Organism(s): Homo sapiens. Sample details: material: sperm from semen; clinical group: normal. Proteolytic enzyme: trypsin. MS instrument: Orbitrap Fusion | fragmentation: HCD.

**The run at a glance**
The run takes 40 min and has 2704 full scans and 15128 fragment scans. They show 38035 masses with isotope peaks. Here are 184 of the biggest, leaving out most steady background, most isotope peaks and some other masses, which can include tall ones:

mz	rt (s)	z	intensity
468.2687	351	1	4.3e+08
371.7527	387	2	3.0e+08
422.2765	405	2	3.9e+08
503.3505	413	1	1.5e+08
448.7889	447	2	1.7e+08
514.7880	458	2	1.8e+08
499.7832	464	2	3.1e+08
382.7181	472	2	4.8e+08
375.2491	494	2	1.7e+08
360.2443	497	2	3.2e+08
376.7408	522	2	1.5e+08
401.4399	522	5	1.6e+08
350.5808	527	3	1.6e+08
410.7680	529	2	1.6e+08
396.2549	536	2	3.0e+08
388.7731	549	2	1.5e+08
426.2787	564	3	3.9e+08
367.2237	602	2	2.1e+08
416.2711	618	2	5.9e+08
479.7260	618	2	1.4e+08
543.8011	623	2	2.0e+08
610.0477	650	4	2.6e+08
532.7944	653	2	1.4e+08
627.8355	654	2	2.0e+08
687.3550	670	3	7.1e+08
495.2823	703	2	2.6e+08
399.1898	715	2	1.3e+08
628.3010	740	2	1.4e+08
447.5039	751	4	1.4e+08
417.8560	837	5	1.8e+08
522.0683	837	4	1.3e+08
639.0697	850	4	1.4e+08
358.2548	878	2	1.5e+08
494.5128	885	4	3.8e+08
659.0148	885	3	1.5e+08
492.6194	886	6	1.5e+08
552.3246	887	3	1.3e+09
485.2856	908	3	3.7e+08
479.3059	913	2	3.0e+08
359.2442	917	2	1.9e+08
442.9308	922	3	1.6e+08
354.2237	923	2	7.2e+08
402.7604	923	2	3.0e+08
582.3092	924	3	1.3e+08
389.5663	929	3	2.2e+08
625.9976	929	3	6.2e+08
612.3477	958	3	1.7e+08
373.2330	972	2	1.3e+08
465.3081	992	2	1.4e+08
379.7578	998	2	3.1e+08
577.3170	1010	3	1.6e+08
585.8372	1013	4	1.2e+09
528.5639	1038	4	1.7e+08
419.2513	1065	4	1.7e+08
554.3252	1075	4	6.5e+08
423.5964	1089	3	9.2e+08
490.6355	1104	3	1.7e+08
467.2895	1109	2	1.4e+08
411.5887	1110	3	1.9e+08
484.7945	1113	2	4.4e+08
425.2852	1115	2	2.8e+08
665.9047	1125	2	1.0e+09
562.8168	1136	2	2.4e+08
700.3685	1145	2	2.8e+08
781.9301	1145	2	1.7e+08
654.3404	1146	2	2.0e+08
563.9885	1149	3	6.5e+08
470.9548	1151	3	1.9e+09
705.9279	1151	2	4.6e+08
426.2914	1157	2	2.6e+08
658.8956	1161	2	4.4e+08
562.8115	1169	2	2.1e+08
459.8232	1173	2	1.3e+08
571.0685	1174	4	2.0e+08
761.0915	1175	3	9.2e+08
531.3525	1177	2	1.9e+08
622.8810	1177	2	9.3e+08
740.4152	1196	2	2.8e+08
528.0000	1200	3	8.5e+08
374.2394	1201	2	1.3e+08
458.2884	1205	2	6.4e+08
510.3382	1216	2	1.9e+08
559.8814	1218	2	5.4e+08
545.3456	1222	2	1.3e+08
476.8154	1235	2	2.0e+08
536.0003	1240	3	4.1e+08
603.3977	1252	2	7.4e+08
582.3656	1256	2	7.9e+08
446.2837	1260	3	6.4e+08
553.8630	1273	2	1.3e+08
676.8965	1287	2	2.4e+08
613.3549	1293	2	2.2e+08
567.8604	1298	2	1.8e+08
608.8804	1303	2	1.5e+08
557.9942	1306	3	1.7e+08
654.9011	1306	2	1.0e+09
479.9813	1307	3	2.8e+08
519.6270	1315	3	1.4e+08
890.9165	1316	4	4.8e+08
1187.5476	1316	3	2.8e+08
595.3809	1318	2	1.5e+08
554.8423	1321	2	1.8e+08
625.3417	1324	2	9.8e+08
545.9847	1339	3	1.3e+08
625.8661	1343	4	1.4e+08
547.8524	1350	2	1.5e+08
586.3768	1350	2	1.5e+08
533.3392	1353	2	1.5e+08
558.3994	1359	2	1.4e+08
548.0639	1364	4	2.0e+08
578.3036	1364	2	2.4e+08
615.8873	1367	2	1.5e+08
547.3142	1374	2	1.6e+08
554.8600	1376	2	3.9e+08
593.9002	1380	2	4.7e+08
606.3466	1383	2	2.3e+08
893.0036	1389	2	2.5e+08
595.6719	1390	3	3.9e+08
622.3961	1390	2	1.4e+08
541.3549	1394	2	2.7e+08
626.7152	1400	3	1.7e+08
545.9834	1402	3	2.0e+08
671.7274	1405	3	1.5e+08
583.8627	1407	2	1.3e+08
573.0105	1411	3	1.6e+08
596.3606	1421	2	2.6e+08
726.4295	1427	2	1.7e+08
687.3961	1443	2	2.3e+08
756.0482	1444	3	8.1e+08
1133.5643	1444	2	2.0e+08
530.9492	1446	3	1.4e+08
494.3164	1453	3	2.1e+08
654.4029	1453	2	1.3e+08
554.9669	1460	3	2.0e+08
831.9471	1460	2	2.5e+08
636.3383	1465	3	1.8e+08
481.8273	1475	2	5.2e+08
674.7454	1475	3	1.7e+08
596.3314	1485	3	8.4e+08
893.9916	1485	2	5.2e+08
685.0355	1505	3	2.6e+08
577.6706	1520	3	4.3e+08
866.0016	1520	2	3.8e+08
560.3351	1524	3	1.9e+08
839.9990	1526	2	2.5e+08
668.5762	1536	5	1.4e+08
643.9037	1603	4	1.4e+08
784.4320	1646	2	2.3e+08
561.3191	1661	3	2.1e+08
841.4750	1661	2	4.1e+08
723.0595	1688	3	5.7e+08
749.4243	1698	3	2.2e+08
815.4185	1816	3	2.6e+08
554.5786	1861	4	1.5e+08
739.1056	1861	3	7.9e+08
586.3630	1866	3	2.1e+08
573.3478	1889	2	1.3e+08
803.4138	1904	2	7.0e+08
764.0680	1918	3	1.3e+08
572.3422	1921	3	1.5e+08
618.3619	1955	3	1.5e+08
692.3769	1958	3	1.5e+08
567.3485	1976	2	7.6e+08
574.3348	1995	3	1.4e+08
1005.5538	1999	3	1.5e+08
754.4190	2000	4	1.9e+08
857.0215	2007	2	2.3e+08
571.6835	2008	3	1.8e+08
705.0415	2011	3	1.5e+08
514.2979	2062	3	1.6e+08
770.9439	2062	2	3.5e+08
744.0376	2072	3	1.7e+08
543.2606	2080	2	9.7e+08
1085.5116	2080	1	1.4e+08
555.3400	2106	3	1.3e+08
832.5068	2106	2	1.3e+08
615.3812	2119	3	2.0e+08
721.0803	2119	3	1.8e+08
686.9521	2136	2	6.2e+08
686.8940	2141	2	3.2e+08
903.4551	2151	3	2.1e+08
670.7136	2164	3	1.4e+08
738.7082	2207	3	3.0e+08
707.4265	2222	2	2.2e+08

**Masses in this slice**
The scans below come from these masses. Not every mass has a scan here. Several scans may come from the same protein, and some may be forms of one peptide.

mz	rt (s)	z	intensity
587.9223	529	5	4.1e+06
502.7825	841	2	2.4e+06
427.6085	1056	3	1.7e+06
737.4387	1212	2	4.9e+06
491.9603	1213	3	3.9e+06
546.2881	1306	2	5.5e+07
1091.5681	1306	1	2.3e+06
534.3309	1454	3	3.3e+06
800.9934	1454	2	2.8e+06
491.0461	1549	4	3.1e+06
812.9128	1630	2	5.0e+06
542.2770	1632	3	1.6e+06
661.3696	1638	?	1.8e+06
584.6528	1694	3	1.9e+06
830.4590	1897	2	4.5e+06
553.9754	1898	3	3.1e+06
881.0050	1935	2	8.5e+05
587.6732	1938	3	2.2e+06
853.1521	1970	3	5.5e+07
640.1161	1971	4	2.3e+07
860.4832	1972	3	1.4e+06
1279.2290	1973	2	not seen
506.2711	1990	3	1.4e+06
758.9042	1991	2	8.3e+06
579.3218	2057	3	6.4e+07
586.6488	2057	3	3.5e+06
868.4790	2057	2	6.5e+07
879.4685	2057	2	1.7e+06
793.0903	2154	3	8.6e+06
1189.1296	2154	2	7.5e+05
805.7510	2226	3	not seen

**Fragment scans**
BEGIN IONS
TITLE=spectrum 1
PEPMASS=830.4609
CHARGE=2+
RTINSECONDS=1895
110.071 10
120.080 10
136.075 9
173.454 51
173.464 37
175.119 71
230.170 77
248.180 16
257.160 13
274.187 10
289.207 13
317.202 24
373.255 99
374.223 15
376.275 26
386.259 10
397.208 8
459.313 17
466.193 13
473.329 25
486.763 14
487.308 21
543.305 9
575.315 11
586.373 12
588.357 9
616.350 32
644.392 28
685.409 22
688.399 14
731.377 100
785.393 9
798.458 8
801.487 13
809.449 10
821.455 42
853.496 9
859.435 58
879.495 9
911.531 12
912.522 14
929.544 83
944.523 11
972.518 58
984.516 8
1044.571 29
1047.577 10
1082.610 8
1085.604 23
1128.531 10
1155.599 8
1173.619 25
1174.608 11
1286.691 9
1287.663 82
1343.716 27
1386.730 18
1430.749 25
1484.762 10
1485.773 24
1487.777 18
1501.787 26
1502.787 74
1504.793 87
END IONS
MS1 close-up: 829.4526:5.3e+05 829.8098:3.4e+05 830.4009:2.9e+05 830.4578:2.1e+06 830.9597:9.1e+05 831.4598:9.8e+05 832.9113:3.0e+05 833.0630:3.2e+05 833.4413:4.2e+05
Call: [+229.1629]-SGLEDQLLSDVVR - 99%
What each peak is: 175.119: y1, 230.170: intact tag, 257.160: y2-NH3, 274.187: y2, 289.207: a1, 317.202: b1, 373.255: y3, 374.223: b2, 459.313: a3, 487.308: b3, 575.315: y5, 588.357: a4, 616.350: b4, 688.399: y6, 731.377: b5, 801.487: y7, 821.455: parent-H2O++, 859.435: b6, 911.531: y8-H2O, 912.522: y8-NH3, 929.544: y8, 944.523: a7, 972.518: b7, 1044.571: y9, 1085.604: b8, 1155.599: b9-NH3, 1173.619: y10, 1286.691: y11, 1287.663: b10, 1343.716: y12, 1386.730: b11

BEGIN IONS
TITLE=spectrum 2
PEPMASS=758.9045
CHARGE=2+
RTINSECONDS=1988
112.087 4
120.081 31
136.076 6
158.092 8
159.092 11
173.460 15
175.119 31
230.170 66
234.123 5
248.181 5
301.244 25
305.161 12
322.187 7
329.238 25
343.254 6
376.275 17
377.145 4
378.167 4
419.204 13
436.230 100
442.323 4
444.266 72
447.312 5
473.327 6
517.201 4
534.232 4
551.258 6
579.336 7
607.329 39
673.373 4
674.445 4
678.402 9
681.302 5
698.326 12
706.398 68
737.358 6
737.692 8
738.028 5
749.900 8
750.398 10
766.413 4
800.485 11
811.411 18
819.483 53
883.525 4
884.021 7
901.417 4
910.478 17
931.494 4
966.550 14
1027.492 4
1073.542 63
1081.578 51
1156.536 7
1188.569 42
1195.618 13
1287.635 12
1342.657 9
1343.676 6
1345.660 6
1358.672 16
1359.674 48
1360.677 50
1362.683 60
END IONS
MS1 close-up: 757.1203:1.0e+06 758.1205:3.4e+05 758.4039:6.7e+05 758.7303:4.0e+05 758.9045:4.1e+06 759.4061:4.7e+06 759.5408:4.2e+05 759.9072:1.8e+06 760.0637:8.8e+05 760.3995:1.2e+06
Call: [+229.1629]-VDYVIFDNFR - 99%
What each peak is: 112.087: imm R-NH3, 120.081: imm F, 136.076: imm Y, 158.092: y1-NH3, 175.119: y1, 230.170: intact tag, 301.244: a1, 305.161: y2-NH3, 322.187: y2, 329.238: b1, 377.145: int(FDN), 378.167: int(DYV), 419.204: y3-NH3, 436.230: y3, 444.266: b2, 534.232: y4-NH3, 551.258: y4, 579.336: a3, 607.329: b3, 678.402: a4, 681.302: y5-NH3, 698.326: y5, 706.398: b4, 749.900: parent-H2O++, 750.398: parent-H2O++ isotope, 811.411: y6, 819.483: b5, 910.478: y7, 966.550: b6, 1073.542: y8, 1081.578: b7, 1188.569: y9, 1195.618: b8

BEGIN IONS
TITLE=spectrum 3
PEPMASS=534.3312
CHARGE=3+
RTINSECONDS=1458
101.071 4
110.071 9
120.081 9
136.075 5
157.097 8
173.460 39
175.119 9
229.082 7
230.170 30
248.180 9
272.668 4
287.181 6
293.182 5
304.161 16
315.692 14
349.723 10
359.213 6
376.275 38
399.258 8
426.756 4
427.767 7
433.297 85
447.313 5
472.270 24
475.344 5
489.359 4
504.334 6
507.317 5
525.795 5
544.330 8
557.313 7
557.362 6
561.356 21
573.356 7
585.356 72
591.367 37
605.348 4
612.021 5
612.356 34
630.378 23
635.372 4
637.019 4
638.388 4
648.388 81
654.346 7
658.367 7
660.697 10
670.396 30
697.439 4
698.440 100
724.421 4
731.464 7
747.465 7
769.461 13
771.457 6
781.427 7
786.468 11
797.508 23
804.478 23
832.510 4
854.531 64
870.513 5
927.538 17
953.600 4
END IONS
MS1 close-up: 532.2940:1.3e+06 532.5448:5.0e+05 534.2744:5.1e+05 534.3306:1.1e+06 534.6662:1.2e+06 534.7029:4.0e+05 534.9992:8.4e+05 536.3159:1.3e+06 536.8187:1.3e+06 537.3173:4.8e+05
Call: [+229.1629]-GNALLVGVGGTGK[+229.1629] - 99%
What each peak is: 157.097: int(VG), 230.170: intact tag, 287.181: y4-H2O++, 315.692: y5-H2O++, 376.275: y1, 433.297: y2, 472.270: b3, 557.362: a4, 573.356: y4-H2O, 585.356: b4, 591.367: y4, 630.378: y5-H2O, 648.388: y5, 698.440: b5, 786.468: y7-H2O, 797.508: b6, 804.478: y7, 854.531: b7, 953.600: b8

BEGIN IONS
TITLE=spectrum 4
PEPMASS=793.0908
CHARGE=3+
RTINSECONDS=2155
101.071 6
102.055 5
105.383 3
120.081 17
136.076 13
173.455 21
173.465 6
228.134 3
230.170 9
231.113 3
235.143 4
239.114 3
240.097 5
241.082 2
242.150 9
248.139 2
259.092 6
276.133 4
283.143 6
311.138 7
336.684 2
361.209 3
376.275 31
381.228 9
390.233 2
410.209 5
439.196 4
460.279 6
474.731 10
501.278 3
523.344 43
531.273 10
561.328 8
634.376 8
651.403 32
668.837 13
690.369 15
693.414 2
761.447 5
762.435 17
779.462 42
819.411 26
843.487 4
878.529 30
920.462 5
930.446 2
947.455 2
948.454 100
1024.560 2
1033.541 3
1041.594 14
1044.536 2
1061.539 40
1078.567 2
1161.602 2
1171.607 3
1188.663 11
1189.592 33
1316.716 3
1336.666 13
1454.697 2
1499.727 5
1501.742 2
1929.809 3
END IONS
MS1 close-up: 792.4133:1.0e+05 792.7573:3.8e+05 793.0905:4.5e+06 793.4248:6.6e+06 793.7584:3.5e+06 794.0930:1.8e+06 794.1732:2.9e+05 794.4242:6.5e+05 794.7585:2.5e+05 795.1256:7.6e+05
Call: [+229.1629]-MVTEEEIQFYVQQFK[+229.1629] - 99%
What each peak is: 101.071: imm Q, 102.055: imm E, 120.081: imm F, 136.076: imm Y, 228.134: int(VQ), 230.170: intact tag, 241.082: int(EE-H2O), 242.150: int(IQ), 248.139: int(QF-CO), 259.092: int(EE), 276.133: int(QF), 283.143: int(FY-CO), 311.138: int(FY), 361.209: b1, 376.275: y1, 390.233: y4++, 410.209: int(FYV), 439.196: int(QFY), 460.279: b2, 523.344: y2, 561.328: b3, 634.376: y3-NH3, 651.403: y3, 690.369: b4, 761.447: y4-H2O, 762.435: y4-NH3, 779.462: y4, 819.411: b5, 878.529: y5, 920.462: a6, 930.446: b6-H2O, 948.454: b6, 1024.560: y6-NH3, 1033.541: a7, 1041.594: y6, 1061.539: b7, 1161.602: a8, 1188.663: y7, 1189.592: b8, 1316.716: y8, 1336.666: b9, 1499.727: b10

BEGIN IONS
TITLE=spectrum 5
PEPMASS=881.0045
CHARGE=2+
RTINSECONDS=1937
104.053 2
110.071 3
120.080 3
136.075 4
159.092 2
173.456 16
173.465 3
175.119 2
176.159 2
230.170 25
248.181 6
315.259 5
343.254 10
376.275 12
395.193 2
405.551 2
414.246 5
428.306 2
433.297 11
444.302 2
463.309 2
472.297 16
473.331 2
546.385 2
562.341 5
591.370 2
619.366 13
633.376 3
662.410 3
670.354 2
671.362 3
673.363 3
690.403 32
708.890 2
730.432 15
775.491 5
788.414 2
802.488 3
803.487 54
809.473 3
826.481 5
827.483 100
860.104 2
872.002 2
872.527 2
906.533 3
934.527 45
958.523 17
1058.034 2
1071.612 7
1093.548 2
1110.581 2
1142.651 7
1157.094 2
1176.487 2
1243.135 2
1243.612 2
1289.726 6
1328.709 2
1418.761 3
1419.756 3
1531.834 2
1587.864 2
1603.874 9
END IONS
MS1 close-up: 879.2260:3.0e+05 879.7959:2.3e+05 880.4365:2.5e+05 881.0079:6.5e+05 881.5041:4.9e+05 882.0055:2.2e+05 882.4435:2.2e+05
Call: [+229.1629]-LEFALMPPAEGK[+229.1629] - 99%
What each peak is: 104.053: imm M, 120.080: imm F, 230.170: intact tag, 315.259: a1, 343.254: b1, 376.275: y1, 395.193: int(PPAE), 414.246: y6++, 433.297: y2, 444.302: a2, 472.297: b2, 562.341: y3, 591.370: a3, 619.366: b3, 633.376: y4, 662.410: a4, 690.403: b4, 730.432: y5, 775.491: a5, 803.487: b5, 809.473: y6-H2O, 827.483: y6, 872.002: parent-H2O++, 906.533: a6, 934.527: b6, 958.523: y7, 1071.612: y8, 1142.651: y9, 1289.726: y10, 1328.709: b10, 1418.761: y11, 1419.756: y11 isotope

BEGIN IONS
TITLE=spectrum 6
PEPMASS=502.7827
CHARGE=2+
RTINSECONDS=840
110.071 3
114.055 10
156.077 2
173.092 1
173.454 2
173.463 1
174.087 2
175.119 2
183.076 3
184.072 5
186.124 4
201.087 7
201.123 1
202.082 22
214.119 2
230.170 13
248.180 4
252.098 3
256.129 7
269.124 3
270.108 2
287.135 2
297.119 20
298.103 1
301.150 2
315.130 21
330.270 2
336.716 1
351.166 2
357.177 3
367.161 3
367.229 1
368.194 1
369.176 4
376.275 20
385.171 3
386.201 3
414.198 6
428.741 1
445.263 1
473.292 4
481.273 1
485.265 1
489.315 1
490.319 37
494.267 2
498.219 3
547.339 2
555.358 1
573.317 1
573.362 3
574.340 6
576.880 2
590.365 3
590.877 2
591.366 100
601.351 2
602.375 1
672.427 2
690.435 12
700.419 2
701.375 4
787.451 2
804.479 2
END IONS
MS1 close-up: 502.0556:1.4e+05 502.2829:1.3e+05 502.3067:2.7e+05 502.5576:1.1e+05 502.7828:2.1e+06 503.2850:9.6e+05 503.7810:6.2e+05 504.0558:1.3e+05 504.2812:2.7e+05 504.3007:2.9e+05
Call: [+42.0106]-ASNVTNK[+229.1629] - 99%
What each peak is: 114.055: b1, 173.092: a2, 174.087: int(SN-CO), 183.076: b2-H2O, 184.072: int(SN-H2O), 186.124: int(NV-CO), 201.087: b2, 201.123: int(VT), 202.082: int(SN), 214.119: int(NV), 230.170: intact tag, 287.135: a3, 297.119: b3-H2O, 298.103: b3-NH3, 301.150: int(SNV), 315.130: b3, 336.716: y4-H2O++, 376.275: y1, 386.201: a4, 414.198: b4, 473.292: y2-NH3, 490.319: y2, 494.267: parent-NH3++, 498.219: b5-NH3, 573.362: y3-H2O, 574.340: y3-NH3, 591.366: y3, 672.427: y4-H2O, 690.435: y4, 787.451: y5-NH3, 804.479: y5

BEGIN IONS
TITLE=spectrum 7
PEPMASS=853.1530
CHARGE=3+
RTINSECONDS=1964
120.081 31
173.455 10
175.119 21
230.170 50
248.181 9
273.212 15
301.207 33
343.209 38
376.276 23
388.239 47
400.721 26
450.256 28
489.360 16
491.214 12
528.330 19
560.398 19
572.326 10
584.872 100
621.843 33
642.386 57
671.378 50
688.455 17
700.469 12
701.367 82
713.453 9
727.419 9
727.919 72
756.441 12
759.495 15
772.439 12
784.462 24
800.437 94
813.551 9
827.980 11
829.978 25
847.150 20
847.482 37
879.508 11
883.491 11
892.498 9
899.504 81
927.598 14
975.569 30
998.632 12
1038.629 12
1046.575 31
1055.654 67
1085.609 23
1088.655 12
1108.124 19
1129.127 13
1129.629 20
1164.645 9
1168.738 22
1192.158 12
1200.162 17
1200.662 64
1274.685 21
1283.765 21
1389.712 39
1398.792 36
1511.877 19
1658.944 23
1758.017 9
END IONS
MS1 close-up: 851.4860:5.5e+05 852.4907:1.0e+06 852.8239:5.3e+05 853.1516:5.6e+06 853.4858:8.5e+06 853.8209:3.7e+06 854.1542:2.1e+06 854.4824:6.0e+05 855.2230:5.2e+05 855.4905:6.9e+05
Call: [+229.1629]-ASPSEVVFLDDIGANLK[+229.1629]PAR - 99%
What each peak is: 120.081: imm F, 175.119: y1, 230.170: intact tag, 273.212: a1, 301.207: b1, 343.209: y3, 388.239: b2, 491.214: int(FLDD), 528.330: y8++, 572.326: b4, 584.872: y9++, 642.386: y10++, 700.469: y4, 701.367: b5, 756.441: y12++, 772.439: a6, 800.437: b6, 813.551: y5, 829.978: y13++, 847.150: parent-H2O+++, 847.482: parent-NH3+++, 879.508: y14++, 899.504: b7, 927.598: y6, 998.632: y7, 1038.629: y8-NH3, 1046.575: b8, 1055.654: y8, 1085.609: y18++, 1108.124: b17++, 1129.127: y19++, 1129.629: y19++ isotope, 1168.738: y9, 1192.158: b19++, 1274.685: b10, 1283.765: y10, 1389.712: b11, 1398.792: y11, 1511.877: y12, 1658.944: y13, 1758.017: y14

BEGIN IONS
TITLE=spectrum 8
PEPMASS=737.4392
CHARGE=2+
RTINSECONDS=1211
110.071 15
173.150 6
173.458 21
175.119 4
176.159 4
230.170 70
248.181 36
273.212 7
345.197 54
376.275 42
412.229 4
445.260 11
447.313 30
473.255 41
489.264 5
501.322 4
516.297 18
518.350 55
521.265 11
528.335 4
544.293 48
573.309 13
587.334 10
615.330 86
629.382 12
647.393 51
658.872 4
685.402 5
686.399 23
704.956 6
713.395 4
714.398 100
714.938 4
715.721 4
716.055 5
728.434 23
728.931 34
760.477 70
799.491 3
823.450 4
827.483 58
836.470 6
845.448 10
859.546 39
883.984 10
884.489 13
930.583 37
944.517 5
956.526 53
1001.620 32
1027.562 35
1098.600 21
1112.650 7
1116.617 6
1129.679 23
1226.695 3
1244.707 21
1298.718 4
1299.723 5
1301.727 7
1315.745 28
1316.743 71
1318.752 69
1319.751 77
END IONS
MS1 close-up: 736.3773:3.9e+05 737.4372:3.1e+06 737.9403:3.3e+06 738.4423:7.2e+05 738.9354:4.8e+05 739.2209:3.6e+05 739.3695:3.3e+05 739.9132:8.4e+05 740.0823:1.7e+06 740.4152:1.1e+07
Call: [+229.1629]-DQAAVIEAAK[+229.1629] - 99%
What each peak is: 230.170: intact tag, 345.197: b1, 376.275: y1, 445.260: a2, 447.313: y2, 473.255: b2, 516.297: a3, 518.350: y3, 544.293: b3, 587.334: a4, 615.330: b4, 629.382: y4-H2O, 647.393: y4, 686.399: a5, 714.398: b5, 728.434: parent-H2O++, 728.931: parent-NH3++, 760.477: y5, 799.491: a6, 827.483: b6, 859.546: y6, 930.583: y7, 956.526: b7, 1001.620: y8, 1027.562: b8, 1098.600: b9, 1112.650: y9-NH3, 1129.679: y9

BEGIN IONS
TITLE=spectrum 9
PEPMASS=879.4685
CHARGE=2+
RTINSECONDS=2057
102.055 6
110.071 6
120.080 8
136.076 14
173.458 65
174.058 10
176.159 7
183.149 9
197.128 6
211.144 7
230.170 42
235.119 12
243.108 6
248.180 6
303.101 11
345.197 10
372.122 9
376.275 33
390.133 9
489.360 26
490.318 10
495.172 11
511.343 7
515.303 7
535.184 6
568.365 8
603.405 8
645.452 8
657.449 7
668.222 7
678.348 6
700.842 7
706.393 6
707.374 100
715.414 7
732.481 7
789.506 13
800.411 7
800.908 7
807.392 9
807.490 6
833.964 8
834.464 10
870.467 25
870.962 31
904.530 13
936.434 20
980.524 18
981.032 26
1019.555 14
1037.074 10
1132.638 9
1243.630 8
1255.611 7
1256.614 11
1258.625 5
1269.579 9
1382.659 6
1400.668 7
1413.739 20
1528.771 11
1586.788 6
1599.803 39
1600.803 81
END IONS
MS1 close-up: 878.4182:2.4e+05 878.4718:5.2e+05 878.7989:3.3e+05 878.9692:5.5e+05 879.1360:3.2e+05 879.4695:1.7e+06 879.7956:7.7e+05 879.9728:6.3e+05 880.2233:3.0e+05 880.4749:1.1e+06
Call: [+229.1629]-DGLAQLMC[+57.0215]ELK[+229.1629] and a sodium ion in place of a proton (+21.982 Da), position not fixed by the fragments - 90%
What each peak is: 230.170: intact tag, 345.197: b1, 376.275: y1, 489.360: y2, 515.303: b3, 707.374: y10++, 800.411: y4, 870.467: parent-H2O++, 870.962: parent-NH3++, 1243.630: y8, 1269.579: b9, 1382.659: b10, 1413.739: y10

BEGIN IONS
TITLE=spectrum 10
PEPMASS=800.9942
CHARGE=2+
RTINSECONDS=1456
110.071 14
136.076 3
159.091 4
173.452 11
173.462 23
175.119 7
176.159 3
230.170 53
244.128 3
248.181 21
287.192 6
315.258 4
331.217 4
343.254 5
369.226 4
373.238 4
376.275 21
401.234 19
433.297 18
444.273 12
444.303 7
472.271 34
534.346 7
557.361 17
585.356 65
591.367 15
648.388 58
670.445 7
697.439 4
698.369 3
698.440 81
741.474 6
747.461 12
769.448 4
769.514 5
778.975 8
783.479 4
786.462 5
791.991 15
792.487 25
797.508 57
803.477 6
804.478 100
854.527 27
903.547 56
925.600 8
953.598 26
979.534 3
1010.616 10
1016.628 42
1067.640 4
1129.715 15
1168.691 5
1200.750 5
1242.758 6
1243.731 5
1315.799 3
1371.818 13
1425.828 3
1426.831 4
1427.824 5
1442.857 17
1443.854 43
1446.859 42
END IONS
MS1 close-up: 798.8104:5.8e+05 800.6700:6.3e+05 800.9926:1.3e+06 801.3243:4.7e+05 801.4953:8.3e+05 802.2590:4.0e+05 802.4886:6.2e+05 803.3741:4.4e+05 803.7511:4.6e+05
The same neutral mass as scan 3, in a different charge state and at about the same time. Shared peaks include scan 3's b6, b7, b8, y1, y2, y4, y5 and y7.
Call: [+229.1629]-GNALLVGVGGTGK[+229.1629] - 99%
What each peak is: 230.170: intact tag, 287.192: b1, 373.238: a2, 376.275: y1, 401.234: b2, 433.297: y2, 444.273: a3, 472.271: b3, 534.346: y3, 557.361: a4, 585.356: b4, 591.367: y4, 648.388: y5, 670.445: a5, 698.440: b5, 747.461: y6, 769.514: a6, 786.462: y7-H2O, 791.991: parent-H2O++, 792.487: parent-NH3++, 797.508: b6, 804.478: y7, 854.527: b7, 903.547: y8, 925.600: a8, 953.598: b8, 1010.616: b9, 1016.628: y9, 1067.640: b10, 1129.715: y10, 1168.691: b11, 1200.750: y11

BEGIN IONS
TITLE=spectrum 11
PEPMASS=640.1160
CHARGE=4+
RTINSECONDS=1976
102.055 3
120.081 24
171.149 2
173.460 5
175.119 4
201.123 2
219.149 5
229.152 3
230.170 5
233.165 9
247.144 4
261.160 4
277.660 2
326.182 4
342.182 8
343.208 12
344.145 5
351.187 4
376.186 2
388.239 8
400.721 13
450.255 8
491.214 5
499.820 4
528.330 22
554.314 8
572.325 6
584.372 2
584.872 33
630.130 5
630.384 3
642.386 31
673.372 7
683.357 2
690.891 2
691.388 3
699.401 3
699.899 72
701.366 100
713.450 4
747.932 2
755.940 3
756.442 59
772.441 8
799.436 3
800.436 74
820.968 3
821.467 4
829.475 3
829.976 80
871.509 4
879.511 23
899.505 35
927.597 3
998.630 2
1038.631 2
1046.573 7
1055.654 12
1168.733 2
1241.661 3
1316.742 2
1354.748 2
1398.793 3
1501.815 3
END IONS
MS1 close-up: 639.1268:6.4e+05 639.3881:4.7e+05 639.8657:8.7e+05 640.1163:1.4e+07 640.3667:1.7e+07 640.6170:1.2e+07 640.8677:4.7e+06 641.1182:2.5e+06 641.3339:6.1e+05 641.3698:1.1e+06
The same neutral mass as scan 7, in a different charge state and at about the same time. Shared peaks include scan 7's y8++, y9, y9++, y10++, y11, y12++, y13++ and y14++.
Call: [+229.1629]-ASPSEVVFLDDIGANLK[+229.1629]PAR - 99%
What each peak is: 102.055: imm E, 120.081: imm F, 175.119: y1, 219.149: int(VF-CO), 230.170: intact tag, 233.165: int(FL-CO), 247.144: int(VF), 261.160: int(FL), 326.182: y3-NH3, 343.208: y3, 344.145: int(LDD), 376.186: int(FLD), 388.239: b2, 491.214: int(FLDD), 499.820: y7++, 528.330: y8++, 554.314: b4-H2O, 572.325: b4, 584.872: y9++, 642.386: y10++, 673.372: a5, 683.357: b5-H2O, 690.891: y11-H2O++, 691.388: y11-NH3++, 699.899: y11++, 701.366: b5, 747.932: y12-NH3++, 756.442: y12++, 772.441: a6, 800.436: b6, 820.968: y13-H2O++, 821.467: y13-NH3++, 829.976: y13++, 871.509: a7, 879.511: y14++, 899.505: b7, 927.597: y6, 998.630: y7, 1038.631: y8-NH3, 1046.573: b8, 1055.654: y8, 1168.733: y9, 1398.793: y11

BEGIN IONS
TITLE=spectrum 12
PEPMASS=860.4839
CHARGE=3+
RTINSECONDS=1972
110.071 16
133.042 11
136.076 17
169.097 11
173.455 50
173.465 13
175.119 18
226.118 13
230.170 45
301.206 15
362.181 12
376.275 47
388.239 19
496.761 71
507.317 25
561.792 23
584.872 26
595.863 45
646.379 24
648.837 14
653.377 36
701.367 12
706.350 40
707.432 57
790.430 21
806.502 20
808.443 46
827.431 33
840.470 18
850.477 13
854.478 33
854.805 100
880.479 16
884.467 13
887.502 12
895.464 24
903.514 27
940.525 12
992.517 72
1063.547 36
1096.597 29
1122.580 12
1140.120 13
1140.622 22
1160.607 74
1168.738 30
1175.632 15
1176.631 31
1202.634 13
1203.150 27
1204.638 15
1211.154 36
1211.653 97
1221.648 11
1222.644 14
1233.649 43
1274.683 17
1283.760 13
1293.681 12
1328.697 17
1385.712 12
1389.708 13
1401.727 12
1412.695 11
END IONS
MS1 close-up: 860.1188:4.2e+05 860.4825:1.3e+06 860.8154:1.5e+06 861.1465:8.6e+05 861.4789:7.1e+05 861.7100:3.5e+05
Call: [+229.1629]-ASPSEVVFLDDIGANLK[+229.1629]PAR plus a sodium ion in place of a proton (+21.982 Da), site not determined - 30%; or something else - 70%
What each peak is: 175.119: y1, 230.170: intact tag, 301.206: b1, 388.239: b2, 584.872: y9++, 701.367: b5, 854.478: parent-H2O+++, 854.805: parent-NH3+++, 1096.597: y18++, 1140.120: y19++, 1140.622: y19++ isotope, 1168.738: y9, 1203.150: b19++, 1283.760: y10

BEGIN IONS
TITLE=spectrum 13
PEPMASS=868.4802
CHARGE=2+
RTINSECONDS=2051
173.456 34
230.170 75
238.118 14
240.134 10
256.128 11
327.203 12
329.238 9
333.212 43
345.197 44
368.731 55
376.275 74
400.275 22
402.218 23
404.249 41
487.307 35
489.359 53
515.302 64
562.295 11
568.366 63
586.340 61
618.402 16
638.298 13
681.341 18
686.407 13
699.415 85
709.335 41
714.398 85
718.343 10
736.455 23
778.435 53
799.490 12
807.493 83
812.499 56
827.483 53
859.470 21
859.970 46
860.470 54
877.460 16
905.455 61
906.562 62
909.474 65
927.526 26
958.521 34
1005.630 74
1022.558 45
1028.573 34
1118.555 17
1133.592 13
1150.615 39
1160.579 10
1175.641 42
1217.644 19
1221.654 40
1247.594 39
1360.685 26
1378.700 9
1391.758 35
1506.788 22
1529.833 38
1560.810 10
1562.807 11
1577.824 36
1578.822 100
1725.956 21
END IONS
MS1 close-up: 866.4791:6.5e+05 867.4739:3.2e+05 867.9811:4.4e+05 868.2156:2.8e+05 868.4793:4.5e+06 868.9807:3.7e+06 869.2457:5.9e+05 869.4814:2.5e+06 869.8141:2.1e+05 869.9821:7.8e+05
Against scan 9, this peptide measures about 21.98 Da lighter. Shared peaks include scan 9's b1, b3, y1 and y2. Shifted by that mass: scan 9's b9 to 1247.594, b10 to 1360.685, y4 to 778.435, y8 to 1221.654, y10 to 1391.758.
Call: [+229.1629]-DGLAQLMC[+57.0215]ELK[+229.1629] - 99%
What each peak is: 230.170: intact tag, 345.197: b1, 376.275: y1, 402.218: b2, 487.307: a3, 489.359: y2, 515.302: b3, 586.340: b4, 618.402: y3, 686.407: a5, 714.398: b5, 778.435: y4, 799.490: a6, 827.483: b6, 859.470: parent-H2O++, 859.970: parent-NH3++, 860.470: parent-NH3++ isotope, 909.474: y5, 958.521: b7, 1022.558: y6, 1118.555: b8, 1133.592: y7-NH3, 1150.615: y7, 1221.654: y8, 1247.594: b9, 1360.685: b10, 1391.758: y10

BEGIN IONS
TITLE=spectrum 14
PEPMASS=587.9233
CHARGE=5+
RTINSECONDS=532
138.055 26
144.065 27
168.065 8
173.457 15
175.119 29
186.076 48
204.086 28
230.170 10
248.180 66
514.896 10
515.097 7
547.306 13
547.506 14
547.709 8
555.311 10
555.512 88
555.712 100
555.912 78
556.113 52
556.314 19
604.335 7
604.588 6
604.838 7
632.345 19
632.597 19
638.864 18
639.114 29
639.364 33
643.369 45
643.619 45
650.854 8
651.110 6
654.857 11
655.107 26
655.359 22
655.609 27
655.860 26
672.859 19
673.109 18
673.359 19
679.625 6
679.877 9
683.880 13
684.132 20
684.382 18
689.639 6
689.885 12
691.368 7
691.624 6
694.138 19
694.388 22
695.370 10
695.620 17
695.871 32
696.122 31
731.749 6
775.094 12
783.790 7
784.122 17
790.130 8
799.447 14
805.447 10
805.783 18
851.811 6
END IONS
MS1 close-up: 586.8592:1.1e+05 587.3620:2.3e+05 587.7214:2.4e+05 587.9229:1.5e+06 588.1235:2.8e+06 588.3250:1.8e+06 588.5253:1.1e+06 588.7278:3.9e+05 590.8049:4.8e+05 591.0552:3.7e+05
Call: no confident match

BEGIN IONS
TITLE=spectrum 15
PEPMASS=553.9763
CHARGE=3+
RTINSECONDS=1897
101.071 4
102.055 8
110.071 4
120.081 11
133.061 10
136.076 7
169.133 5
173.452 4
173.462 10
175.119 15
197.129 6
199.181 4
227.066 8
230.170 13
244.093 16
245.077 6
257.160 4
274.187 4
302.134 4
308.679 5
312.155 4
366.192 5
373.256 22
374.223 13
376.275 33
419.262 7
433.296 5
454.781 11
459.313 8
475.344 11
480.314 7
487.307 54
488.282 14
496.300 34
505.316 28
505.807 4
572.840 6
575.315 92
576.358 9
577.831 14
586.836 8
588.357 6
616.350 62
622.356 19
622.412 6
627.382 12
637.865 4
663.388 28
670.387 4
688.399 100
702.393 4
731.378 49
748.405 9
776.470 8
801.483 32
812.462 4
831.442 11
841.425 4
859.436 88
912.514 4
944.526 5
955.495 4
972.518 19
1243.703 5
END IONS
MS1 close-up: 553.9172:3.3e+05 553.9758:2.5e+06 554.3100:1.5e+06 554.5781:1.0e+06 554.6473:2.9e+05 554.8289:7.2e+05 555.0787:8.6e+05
Same neutral mass as scan 1, in a different charge state and at about the same time. The peaks in common include that scan's b6, b7, y1, y2, y3, y5, y6 and y7.
Call: [+229.1629]-SGLEDQLLSDVVR - 99%
What each peak is: 101.071: imm Q, 102.055: imm E, 175.119: y1, 227.066: int(ED-H2O), 230.170: intact tag, 244.093: int(DQ), 245.077: int(ED), 257.160: y2-NH3, 274.187: y2, 302.134: int(SDV), 373.256: y3, 374.223: b2, 459.313: a3, 487.307: b3, 488.282: y4, 575.315: y5, 588.357: a4, 616.350: b4, 670.387: y6-H2O, 688.399: y6, 731.378: b5, 801.483: y7, 831.442: a6, 841.425: b6-H2O, 859.436: b6, 912.514: y8-NH3, 944.526: a7, 955.495: b7-NH3, 972.518: b7
Probably co-isolated: [+229.1629]-IHFPLATYAPVISAEK[+229.1629] (4+, m/z 554.58): 376.275: y1, 480.314: b2, 505.316: y2, 576.358: y3, 627.382: b3, 663.388: y4, 776.470: y5, 1243.703: b9

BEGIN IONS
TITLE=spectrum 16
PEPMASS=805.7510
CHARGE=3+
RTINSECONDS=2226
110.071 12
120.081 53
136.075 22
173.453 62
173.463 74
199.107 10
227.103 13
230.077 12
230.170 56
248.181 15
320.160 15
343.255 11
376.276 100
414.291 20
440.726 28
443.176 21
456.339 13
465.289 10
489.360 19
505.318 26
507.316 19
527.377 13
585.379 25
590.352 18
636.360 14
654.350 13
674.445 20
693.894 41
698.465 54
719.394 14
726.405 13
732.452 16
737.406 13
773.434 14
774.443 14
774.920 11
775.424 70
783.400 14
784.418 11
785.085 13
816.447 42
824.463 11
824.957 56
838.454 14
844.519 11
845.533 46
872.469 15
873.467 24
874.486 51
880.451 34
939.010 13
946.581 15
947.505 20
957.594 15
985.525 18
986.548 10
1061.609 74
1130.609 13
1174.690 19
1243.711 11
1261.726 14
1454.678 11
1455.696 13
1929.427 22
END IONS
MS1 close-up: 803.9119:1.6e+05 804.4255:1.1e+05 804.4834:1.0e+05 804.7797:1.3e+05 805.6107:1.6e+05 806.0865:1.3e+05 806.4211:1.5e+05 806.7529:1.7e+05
Call: [+229.1629]-LLELFTDLSC[+57.0215]NPEM[+15.9949]MK[+229.1629] - 95%
What each peak is: 120.081: imm F, 230.170: intact tag, 343.255: b1, 376.276: y1, 440.726: y5++, 456.339: b2, 507.316: y2, 585.379: b3, 590.352: y3-CH4SO, 654.350: y3, 698.465: b4, 719.394: y4-CH4SO, 783.400: y4, 784.418: parent-CH4SO+++, 816.447: y5-CH4SO, 845.533: b5, 880.451: y5, 946.581: b6, 1061.609: b7, 1174.690: b8, 1243.711: b9-H2O, 1261.726: b9

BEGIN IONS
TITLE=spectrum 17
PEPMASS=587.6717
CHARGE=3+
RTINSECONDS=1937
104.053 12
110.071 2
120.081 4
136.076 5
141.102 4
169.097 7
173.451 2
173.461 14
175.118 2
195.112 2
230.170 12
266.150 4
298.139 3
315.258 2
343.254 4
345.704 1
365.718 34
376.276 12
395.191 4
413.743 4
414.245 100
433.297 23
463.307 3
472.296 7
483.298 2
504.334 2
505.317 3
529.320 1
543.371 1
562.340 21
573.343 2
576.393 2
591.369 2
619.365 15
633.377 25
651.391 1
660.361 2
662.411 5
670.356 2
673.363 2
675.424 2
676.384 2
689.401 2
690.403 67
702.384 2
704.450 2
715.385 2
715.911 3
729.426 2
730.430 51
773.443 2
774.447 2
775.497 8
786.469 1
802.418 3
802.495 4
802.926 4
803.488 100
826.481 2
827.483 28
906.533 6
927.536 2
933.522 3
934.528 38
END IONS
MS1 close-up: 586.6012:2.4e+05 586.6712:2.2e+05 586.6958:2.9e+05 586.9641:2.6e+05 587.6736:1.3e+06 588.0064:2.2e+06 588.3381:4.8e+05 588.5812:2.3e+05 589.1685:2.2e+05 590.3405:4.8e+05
Same neutral mass as scan 5, in a different charge state and at about the same time. Recurring here: scan 5's b6, y1, y2, y3, y4, y5, y6 and y6++.
Call: [+229.1629]-LEFALMPPAEGK[+229.1629] - 99%
What each peak is: 104.053: imm M, 120.081: imm F, 141.102: int(PA-CO), 169.097: int(PA), 195.112: int(PP), 230.170: intact tag, 266.150: int(PPA), 298.139: int(PAE), 315.258: a1, 343.254: b1, 365.718: y5++, 376.276: y1, 395.191: int(PPAE), 414.245: y6++, 433.297: y2, 472.296: b2, 562.340: y3, 591.369: a3, 619.365: b3, 633.377: y4, 662.411: a4, 690.403: b4, 730.430: y5, 803.488: b5, 827.483: y6, 906.533: a6, 934.528: b6

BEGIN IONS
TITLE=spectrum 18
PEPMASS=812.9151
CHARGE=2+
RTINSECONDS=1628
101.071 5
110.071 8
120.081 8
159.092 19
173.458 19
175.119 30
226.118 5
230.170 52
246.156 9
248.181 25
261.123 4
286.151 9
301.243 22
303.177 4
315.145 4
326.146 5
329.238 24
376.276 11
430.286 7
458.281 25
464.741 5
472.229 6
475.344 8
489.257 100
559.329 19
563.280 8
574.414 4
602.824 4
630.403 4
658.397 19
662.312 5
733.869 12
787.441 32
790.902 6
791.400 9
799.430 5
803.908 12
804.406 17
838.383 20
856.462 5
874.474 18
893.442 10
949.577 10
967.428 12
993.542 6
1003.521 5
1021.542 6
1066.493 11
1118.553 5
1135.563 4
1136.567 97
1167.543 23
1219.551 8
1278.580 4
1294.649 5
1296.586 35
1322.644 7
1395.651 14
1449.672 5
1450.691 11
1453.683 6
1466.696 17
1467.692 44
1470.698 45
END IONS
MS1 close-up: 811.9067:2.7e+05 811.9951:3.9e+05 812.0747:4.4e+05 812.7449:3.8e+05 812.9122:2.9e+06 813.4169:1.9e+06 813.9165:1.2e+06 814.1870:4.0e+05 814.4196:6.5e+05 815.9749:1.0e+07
Call: [+229.1629]-VETVESFDWQR - 99%
What each peak is: 101.071: imm Q, 120.081: imm F, 159.092: imm W, 175.119: y1, 230.170: intact tag, 286.151: y2-NH3, 301.243: a1, 303.177: y2, 315.145: int(WQ), 329.238: b1, 430.286: a2, 458.281: b2, 472.229: y3-NH3, 489.257: y3, 559.329: b3, 630.403: a4, 658.397: b4, 787.441: b5, 803.908: parent-H2O++, 804.406: parent-NH3++, 838.383: y6, 856.462: b6-H2O, 874.474: b6, 967.428: y7, 993.542: a7, 1003.521: b7-H2O, 1021.542: b7, 1066.493: y8, 1118.553: b8-H2O, 1136.567: b8, 1167.543: y9, 1278.580: y10-H2O, 1294.649: a9, 1296.586: y10, 1322.644: b9

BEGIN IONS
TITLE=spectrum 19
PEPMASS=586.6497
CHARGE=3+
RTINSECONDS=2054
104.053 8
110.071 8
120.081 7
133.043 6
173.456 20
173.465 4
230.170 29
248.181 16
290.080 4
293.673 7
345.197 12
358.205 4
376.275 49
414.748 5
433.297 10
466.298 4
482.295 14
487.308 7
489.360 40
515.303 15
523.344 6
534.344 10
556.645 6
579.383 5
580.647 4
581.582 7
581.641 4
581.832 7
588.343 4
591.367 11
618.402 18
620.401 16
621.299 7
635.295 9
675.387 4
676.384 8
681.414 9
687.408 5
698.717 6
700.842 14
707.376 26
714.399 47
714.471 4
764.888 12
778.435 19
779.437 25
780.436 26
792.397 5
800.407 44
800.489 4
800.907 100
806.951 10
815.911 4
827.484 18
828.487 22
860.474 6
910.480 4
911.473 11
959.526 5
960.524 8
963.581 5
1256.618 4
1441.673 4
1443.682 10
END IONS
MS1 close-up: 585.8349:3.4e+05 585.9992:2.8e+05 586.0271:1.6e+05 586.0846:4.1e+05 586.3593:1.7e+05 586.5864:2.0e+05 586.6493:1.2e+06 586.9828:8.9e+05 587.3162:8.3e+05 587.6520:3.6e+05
The same neutral mass and time as scan 9, whose b3, y2, y4 and y10++ are here too. So it is probably the same peptide, although on its own this scan gives no match.
Call: unidentified

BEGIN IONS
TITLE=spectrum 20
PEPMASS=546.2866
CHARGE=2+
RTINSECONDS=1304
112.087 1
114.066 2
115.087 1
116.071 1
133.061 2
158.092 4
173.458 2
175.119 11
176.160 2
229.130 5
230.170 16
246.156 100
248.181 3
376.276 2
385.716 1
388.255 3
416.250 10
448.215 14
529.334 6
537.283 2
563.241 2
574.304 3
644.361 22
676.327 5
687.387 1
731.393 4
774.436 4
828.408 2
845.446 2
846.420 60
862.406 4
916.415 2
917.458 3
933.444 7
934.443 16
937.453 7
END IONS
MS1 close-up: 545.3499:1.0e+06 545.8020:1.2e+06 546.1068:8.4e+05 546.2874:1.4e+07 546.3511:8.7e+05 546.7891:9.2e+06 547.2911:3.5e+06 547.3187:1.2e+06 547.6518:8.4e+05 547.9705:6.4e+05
Call: [+229.1629]-WLDSDAR - 99%
What each peak is: 112.087: imm R-NH3, 158.092: y1-NH3, 175.119: y1, 229.130: y2-NH3, 230.170: intact tag, 246.156: y2, 388.255: a1, 416.250: b1, 448.215: y4, 529.334: b2, 537.283: parent-H2O++, 563.241: y5, 644.361: b3, 676.327: y6, 731.393: b4, 828.408: b5-H2O, 846.420: b5, 917.458: b6

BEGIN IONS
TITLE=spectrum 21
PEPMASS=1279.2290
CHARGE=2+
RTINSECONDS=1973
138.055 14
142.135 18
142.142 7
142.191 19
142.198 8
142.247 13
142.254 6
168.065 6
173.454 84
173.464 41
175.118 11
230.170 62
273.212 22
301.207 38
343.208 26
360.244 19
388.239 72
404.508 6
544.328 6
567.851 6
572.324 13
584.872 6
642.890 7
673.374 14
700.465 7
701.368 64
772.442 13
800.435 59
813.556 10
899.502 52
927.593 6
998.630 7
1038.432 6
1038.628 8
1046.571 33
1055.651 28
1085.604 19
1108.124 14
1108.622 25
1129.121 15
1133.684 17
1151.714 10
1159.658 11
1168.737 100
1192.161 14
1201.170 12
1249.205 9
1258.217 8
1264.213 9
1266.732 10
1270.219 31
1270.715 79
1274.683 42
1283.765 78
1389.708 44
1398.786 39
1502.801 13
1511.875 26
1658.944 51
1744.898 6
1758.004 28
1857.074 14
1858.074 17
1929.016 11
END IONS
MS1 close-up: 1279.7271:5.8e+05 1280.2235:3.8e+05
The same neutral mass as scan 7, at another charge and at about the same time. Shared peaks include scan 7's y9, y10, y11, y12, y13, y14, y18++ and y19++.
Call: [+229.1629]-ASPSEVVFLDDIGANLK[+229.1629]PAR - 99%
What each peak is: 175.118: y1, 230.170: intact tag, 273.212: a1, 301.207: b1, 343.208: y3, 360.244: a2, 388.239: b2, 544.328: a4, 572.324: b4, 673.374: a5, 700.465: y4, 701.368: b5, 772.442: a6, 800.435: b6, 813.556: y5, 899.502: b7, 927.593: y6, 998.630: y7, 1038.628: y8-NH3, 1046.571: b8, 1055.651: y8, 1085.604: y18++, 1108.124: b17++, 1108.622: b17++ isotope, 1129.121: y19++, 1151.714: y9-NH3, 1159.658: b9, 1168.737: y9, 1192.161: b19++, 1266.732: y10-NH3, 1270.219: parent-H2O++, 1270.715: parent-NH3++, 1274.683: b10, 1283.765: y10, 1389.708: b11, 1398.786: y11, 1502.801: b12, 1511.875: y12, 1658.944: y13, 1744.898: b15, 1758.004: y14, 1857.074: y15, 1858.074: y15 isotope

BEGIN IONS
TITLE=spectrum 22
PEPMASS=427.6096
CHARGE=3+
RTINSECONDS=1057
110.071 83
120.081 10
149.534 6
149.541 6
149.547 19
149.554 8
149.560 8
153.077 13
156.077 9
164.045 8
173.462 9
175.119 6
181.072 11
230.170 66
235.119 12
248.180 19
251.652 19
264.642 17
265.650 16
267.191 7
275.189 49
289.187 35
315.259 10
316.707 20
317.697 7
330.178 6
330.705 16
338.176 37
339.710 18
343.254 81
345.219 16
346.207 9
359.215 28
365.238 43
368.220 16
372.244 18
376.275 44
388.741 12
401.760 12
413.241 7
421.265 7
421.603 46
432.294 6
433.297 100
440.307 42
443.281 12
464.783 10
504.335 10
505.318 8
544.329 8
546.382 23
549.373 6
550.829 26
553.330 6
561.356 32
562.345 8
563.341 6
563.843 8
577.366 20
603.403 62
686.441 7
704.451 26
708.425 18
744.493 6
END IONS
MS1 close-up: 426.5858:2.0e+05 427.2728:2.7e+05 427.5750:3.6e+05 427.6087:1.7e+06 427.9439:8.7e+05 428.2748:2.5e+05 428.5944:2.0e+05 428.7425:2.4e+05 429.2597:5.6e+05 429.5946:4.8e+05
Call: [+229.1629]-LPHTGIGK[+229.1629] - 99%
What each peak is: 110.071: imm H, 230.170: intact tag, 235.119: int(PH), 289.187: b3++, 315.259: a1, 330.705: b4-H2O++, 339.710: b4++, 343.254: b1, 359.215: b5-H2O++, 368.220: b5++, 376.275: y1, 421.603: parent-H2O+++, 433.297: y2, 440.307: b2, 546.382: y3, 549.373: a3, 577.366: b3, 603.403: y4, 686.441: y5-H2O, 704.451: y5

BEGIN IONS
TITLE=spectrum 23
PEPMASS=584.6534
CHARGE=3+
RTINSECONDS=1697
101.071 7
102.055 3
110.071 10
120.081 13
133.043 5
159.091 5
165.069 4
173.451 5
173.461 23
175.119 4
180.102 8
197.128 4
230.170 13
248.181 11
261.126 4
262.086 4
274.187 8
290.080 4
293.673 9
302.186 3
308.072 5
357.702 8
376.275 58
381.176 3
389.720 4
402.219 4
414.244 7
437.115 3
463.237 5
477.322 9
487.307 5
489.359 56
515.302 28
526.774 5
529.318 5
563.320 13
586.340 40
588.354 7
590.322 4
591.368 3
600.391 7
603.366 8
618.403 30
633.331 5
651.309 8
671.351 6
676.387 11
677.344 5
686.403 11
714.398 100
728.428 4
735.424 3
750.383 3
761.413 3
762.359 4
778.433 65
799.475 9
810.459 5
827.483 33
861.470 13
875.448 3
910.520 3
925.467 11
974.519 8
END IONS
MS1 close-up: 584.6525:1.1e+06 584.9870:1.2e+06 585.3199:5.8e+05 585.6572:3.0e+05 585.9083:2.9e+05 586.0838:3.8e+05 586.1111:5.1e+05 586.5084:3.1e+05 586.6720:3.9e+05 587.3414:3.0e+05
Relative to scan 13, the neutral mass is about 15.99 Da heavier. The peaks in common include scan 13's b3, b4, b5, b6, y1, y2, y3 and y4. Shifted by that mass: that scan's b7 to 974.519, y5 to 925.467.
Call: [+229.1629]-DGLAQLM[+15.9949]C[+57.0215]ELK[+229.1629] - 99%
What each peak is: 101.071: imm Q, 102.055: imm E, 133.043: imm C(cam), 230.170: intact tag, 261.126: int(LM[+15.9949]), 262.086: int(C[+57.0215]E-CO), 290.080: int(C[+57.0215]E), 308.072: int(M[+15.9949]C[+57.0215]), 376.275: y1, 389.720: y4++, 402.219: b2, 437.115: int(M[+15.9949]C[+57.0215]E), 463.237: y5++, 487.307: a3, 489.359: y2, 515.302: b3, 563.320: parent-CH4SO+++, 586.340: b4, 600.391: y3-H2O, 618.403: y3, 686.403: a5, 714.398: b5, 761.413: y4-NH3, 778.433: y4, 810.459: b6-NH3, 827.483: b6, 861.470: y5-CH4SO, 910.520: b7-CH4SO, 925.467: y5, 974.519: b7

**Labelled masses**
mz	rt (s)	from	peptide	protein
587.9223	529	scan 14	not assigned	-
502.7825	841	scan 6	[+42.0106]-ASNVTNK[+229.1629]	HNRNPC (or a close relative)
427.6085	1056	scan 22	[+229.1629]-LPHTGIGK[+229.1629]	DNAH6
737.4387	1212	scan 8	[+229.1629]-DQAAVIEAAK[+229.1629]	DNAH6
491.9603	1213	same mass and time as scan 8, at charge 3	[+229.1629]-DQAAVIEAAK[+229.1629]	DNAH6
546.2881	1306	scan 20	[+229.1629]-WLDSDAR	EPHX2
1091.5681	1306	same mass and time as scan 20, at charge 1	[+229.1629]-WLDSDAR	EPHX2
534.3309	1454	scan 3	[+229.1629]-GNALLVGVGGTGK[+229.1629]	DNAH6
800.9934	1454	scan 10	[+229.1629]-GNALLVGVGGTGK[+229.1629]	DNAH6
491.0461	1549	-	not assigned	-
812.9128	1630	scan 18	[+229.1629]-VETVESFDWQR	DNAH6
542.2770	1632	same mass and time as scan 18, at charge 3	[+229.1629]-VETVESFDWQR	DNAH6
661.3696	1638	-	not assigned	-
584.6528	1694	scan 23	[+229.1629]-DGLAQLM[+15.9949]C[+57.0215]ELK[+229.1629]	EPHX2
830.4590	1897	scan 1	[+229.1629]-SGLEDQLLSDVVR	DNAH6
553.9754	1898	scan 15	[+229.1629]-SGLEDQLLSDVVR	DNAH6
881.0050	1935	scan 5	[+229.1629]-LEFALMPPAEGK[+229.1629]	DNAH6
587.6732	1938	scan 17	[+229.1629]-LEFALMPPAEGK[+229.1629]	DNAH6
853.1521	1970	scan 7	[+229.1629]-ASPSEVVFLDDIGANLK[+229.1629]PAR	EPHX2
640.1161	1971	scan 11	[+229.1629]-ASPSEVVFLDDIGANLK[+229.1629]PAR	EPHX2
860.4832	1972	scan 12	[+229.1629]-ASPSEVVFLDDIGANLK[+229.1629]PAR and a sodium ion in place of a proton (+21.982 Da), position not fixed by the fragments (only a guess)	EPHX2, if the peptide is right
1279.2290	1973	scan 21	[+229.1629]-ASPSEVVFLDDIGANLK[+229.1629]PAR	EPHX2
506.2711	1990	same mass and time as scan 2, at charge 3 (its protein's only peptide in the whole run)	[+229.1629]-VDYVIFDNFR	FAM187B (rests on one peptide)
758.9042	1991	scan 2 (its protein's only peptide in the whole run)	[+229.1629]-VDYVIFDNFR	FAM187B (rests on one peptide)
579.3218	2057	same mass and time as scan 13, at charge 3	[+229.1629]-DGLAQLMC[+57.0215]ELK[+229.1629]	EPHX2
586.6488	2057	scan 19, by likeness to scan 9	[+229.1629]-DGLAQLMC[+57.0215]ELK[+229.1629], carrying a sodium ion in place of a proton (+21.982 Da) at an undetermined site	EPHX2
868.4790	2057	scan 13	[+229.1629]-DGLAQLMC[+57.0215]ELK[+229.1629]	EPHX2
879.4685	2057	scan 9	[+229.1629]-DGLAQLMC[+57.0215]ELK[+229.1629] + a sodium ion in place of a proton (+21.982 Da) (site open)	EPHX2
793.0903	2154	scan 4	[+229.1629]-MVTEEEIQFYVQQFK[+229.1629]	EPHX2
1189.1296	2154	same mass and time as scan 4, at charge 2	[+229.1629]-MVTEEEIQFYVQQFK[+229.1629]	EPHX2
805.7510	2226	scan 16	[+229.1629]-LLELFTDLSC[+57.0215]NPEM[+15.9949]MK[+229.1629]	BROX

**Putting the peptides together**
- Scans 1, 3, 5, 8, 10, 15, 17, 18 and 22: 6 peptides of Dynein axonemal heavy chain 6 (DNAH6, Q9C0G6). These scans cover residues 149-156, 1227-1238, 1400-1410, 2441-2453, 3196-3208 and 4028-4037 of its 4158 residues.
- Scans 4, 7, 9, 11, 13, 20, 21 and 23: 4 peptides of Bifunctional epoxide hydrolase 2 (EPHX2, P34913). These scans cover residues 134-144, 175-194, 441-455 and 541-547 of its 555 residues. Scan 12 may belong here too.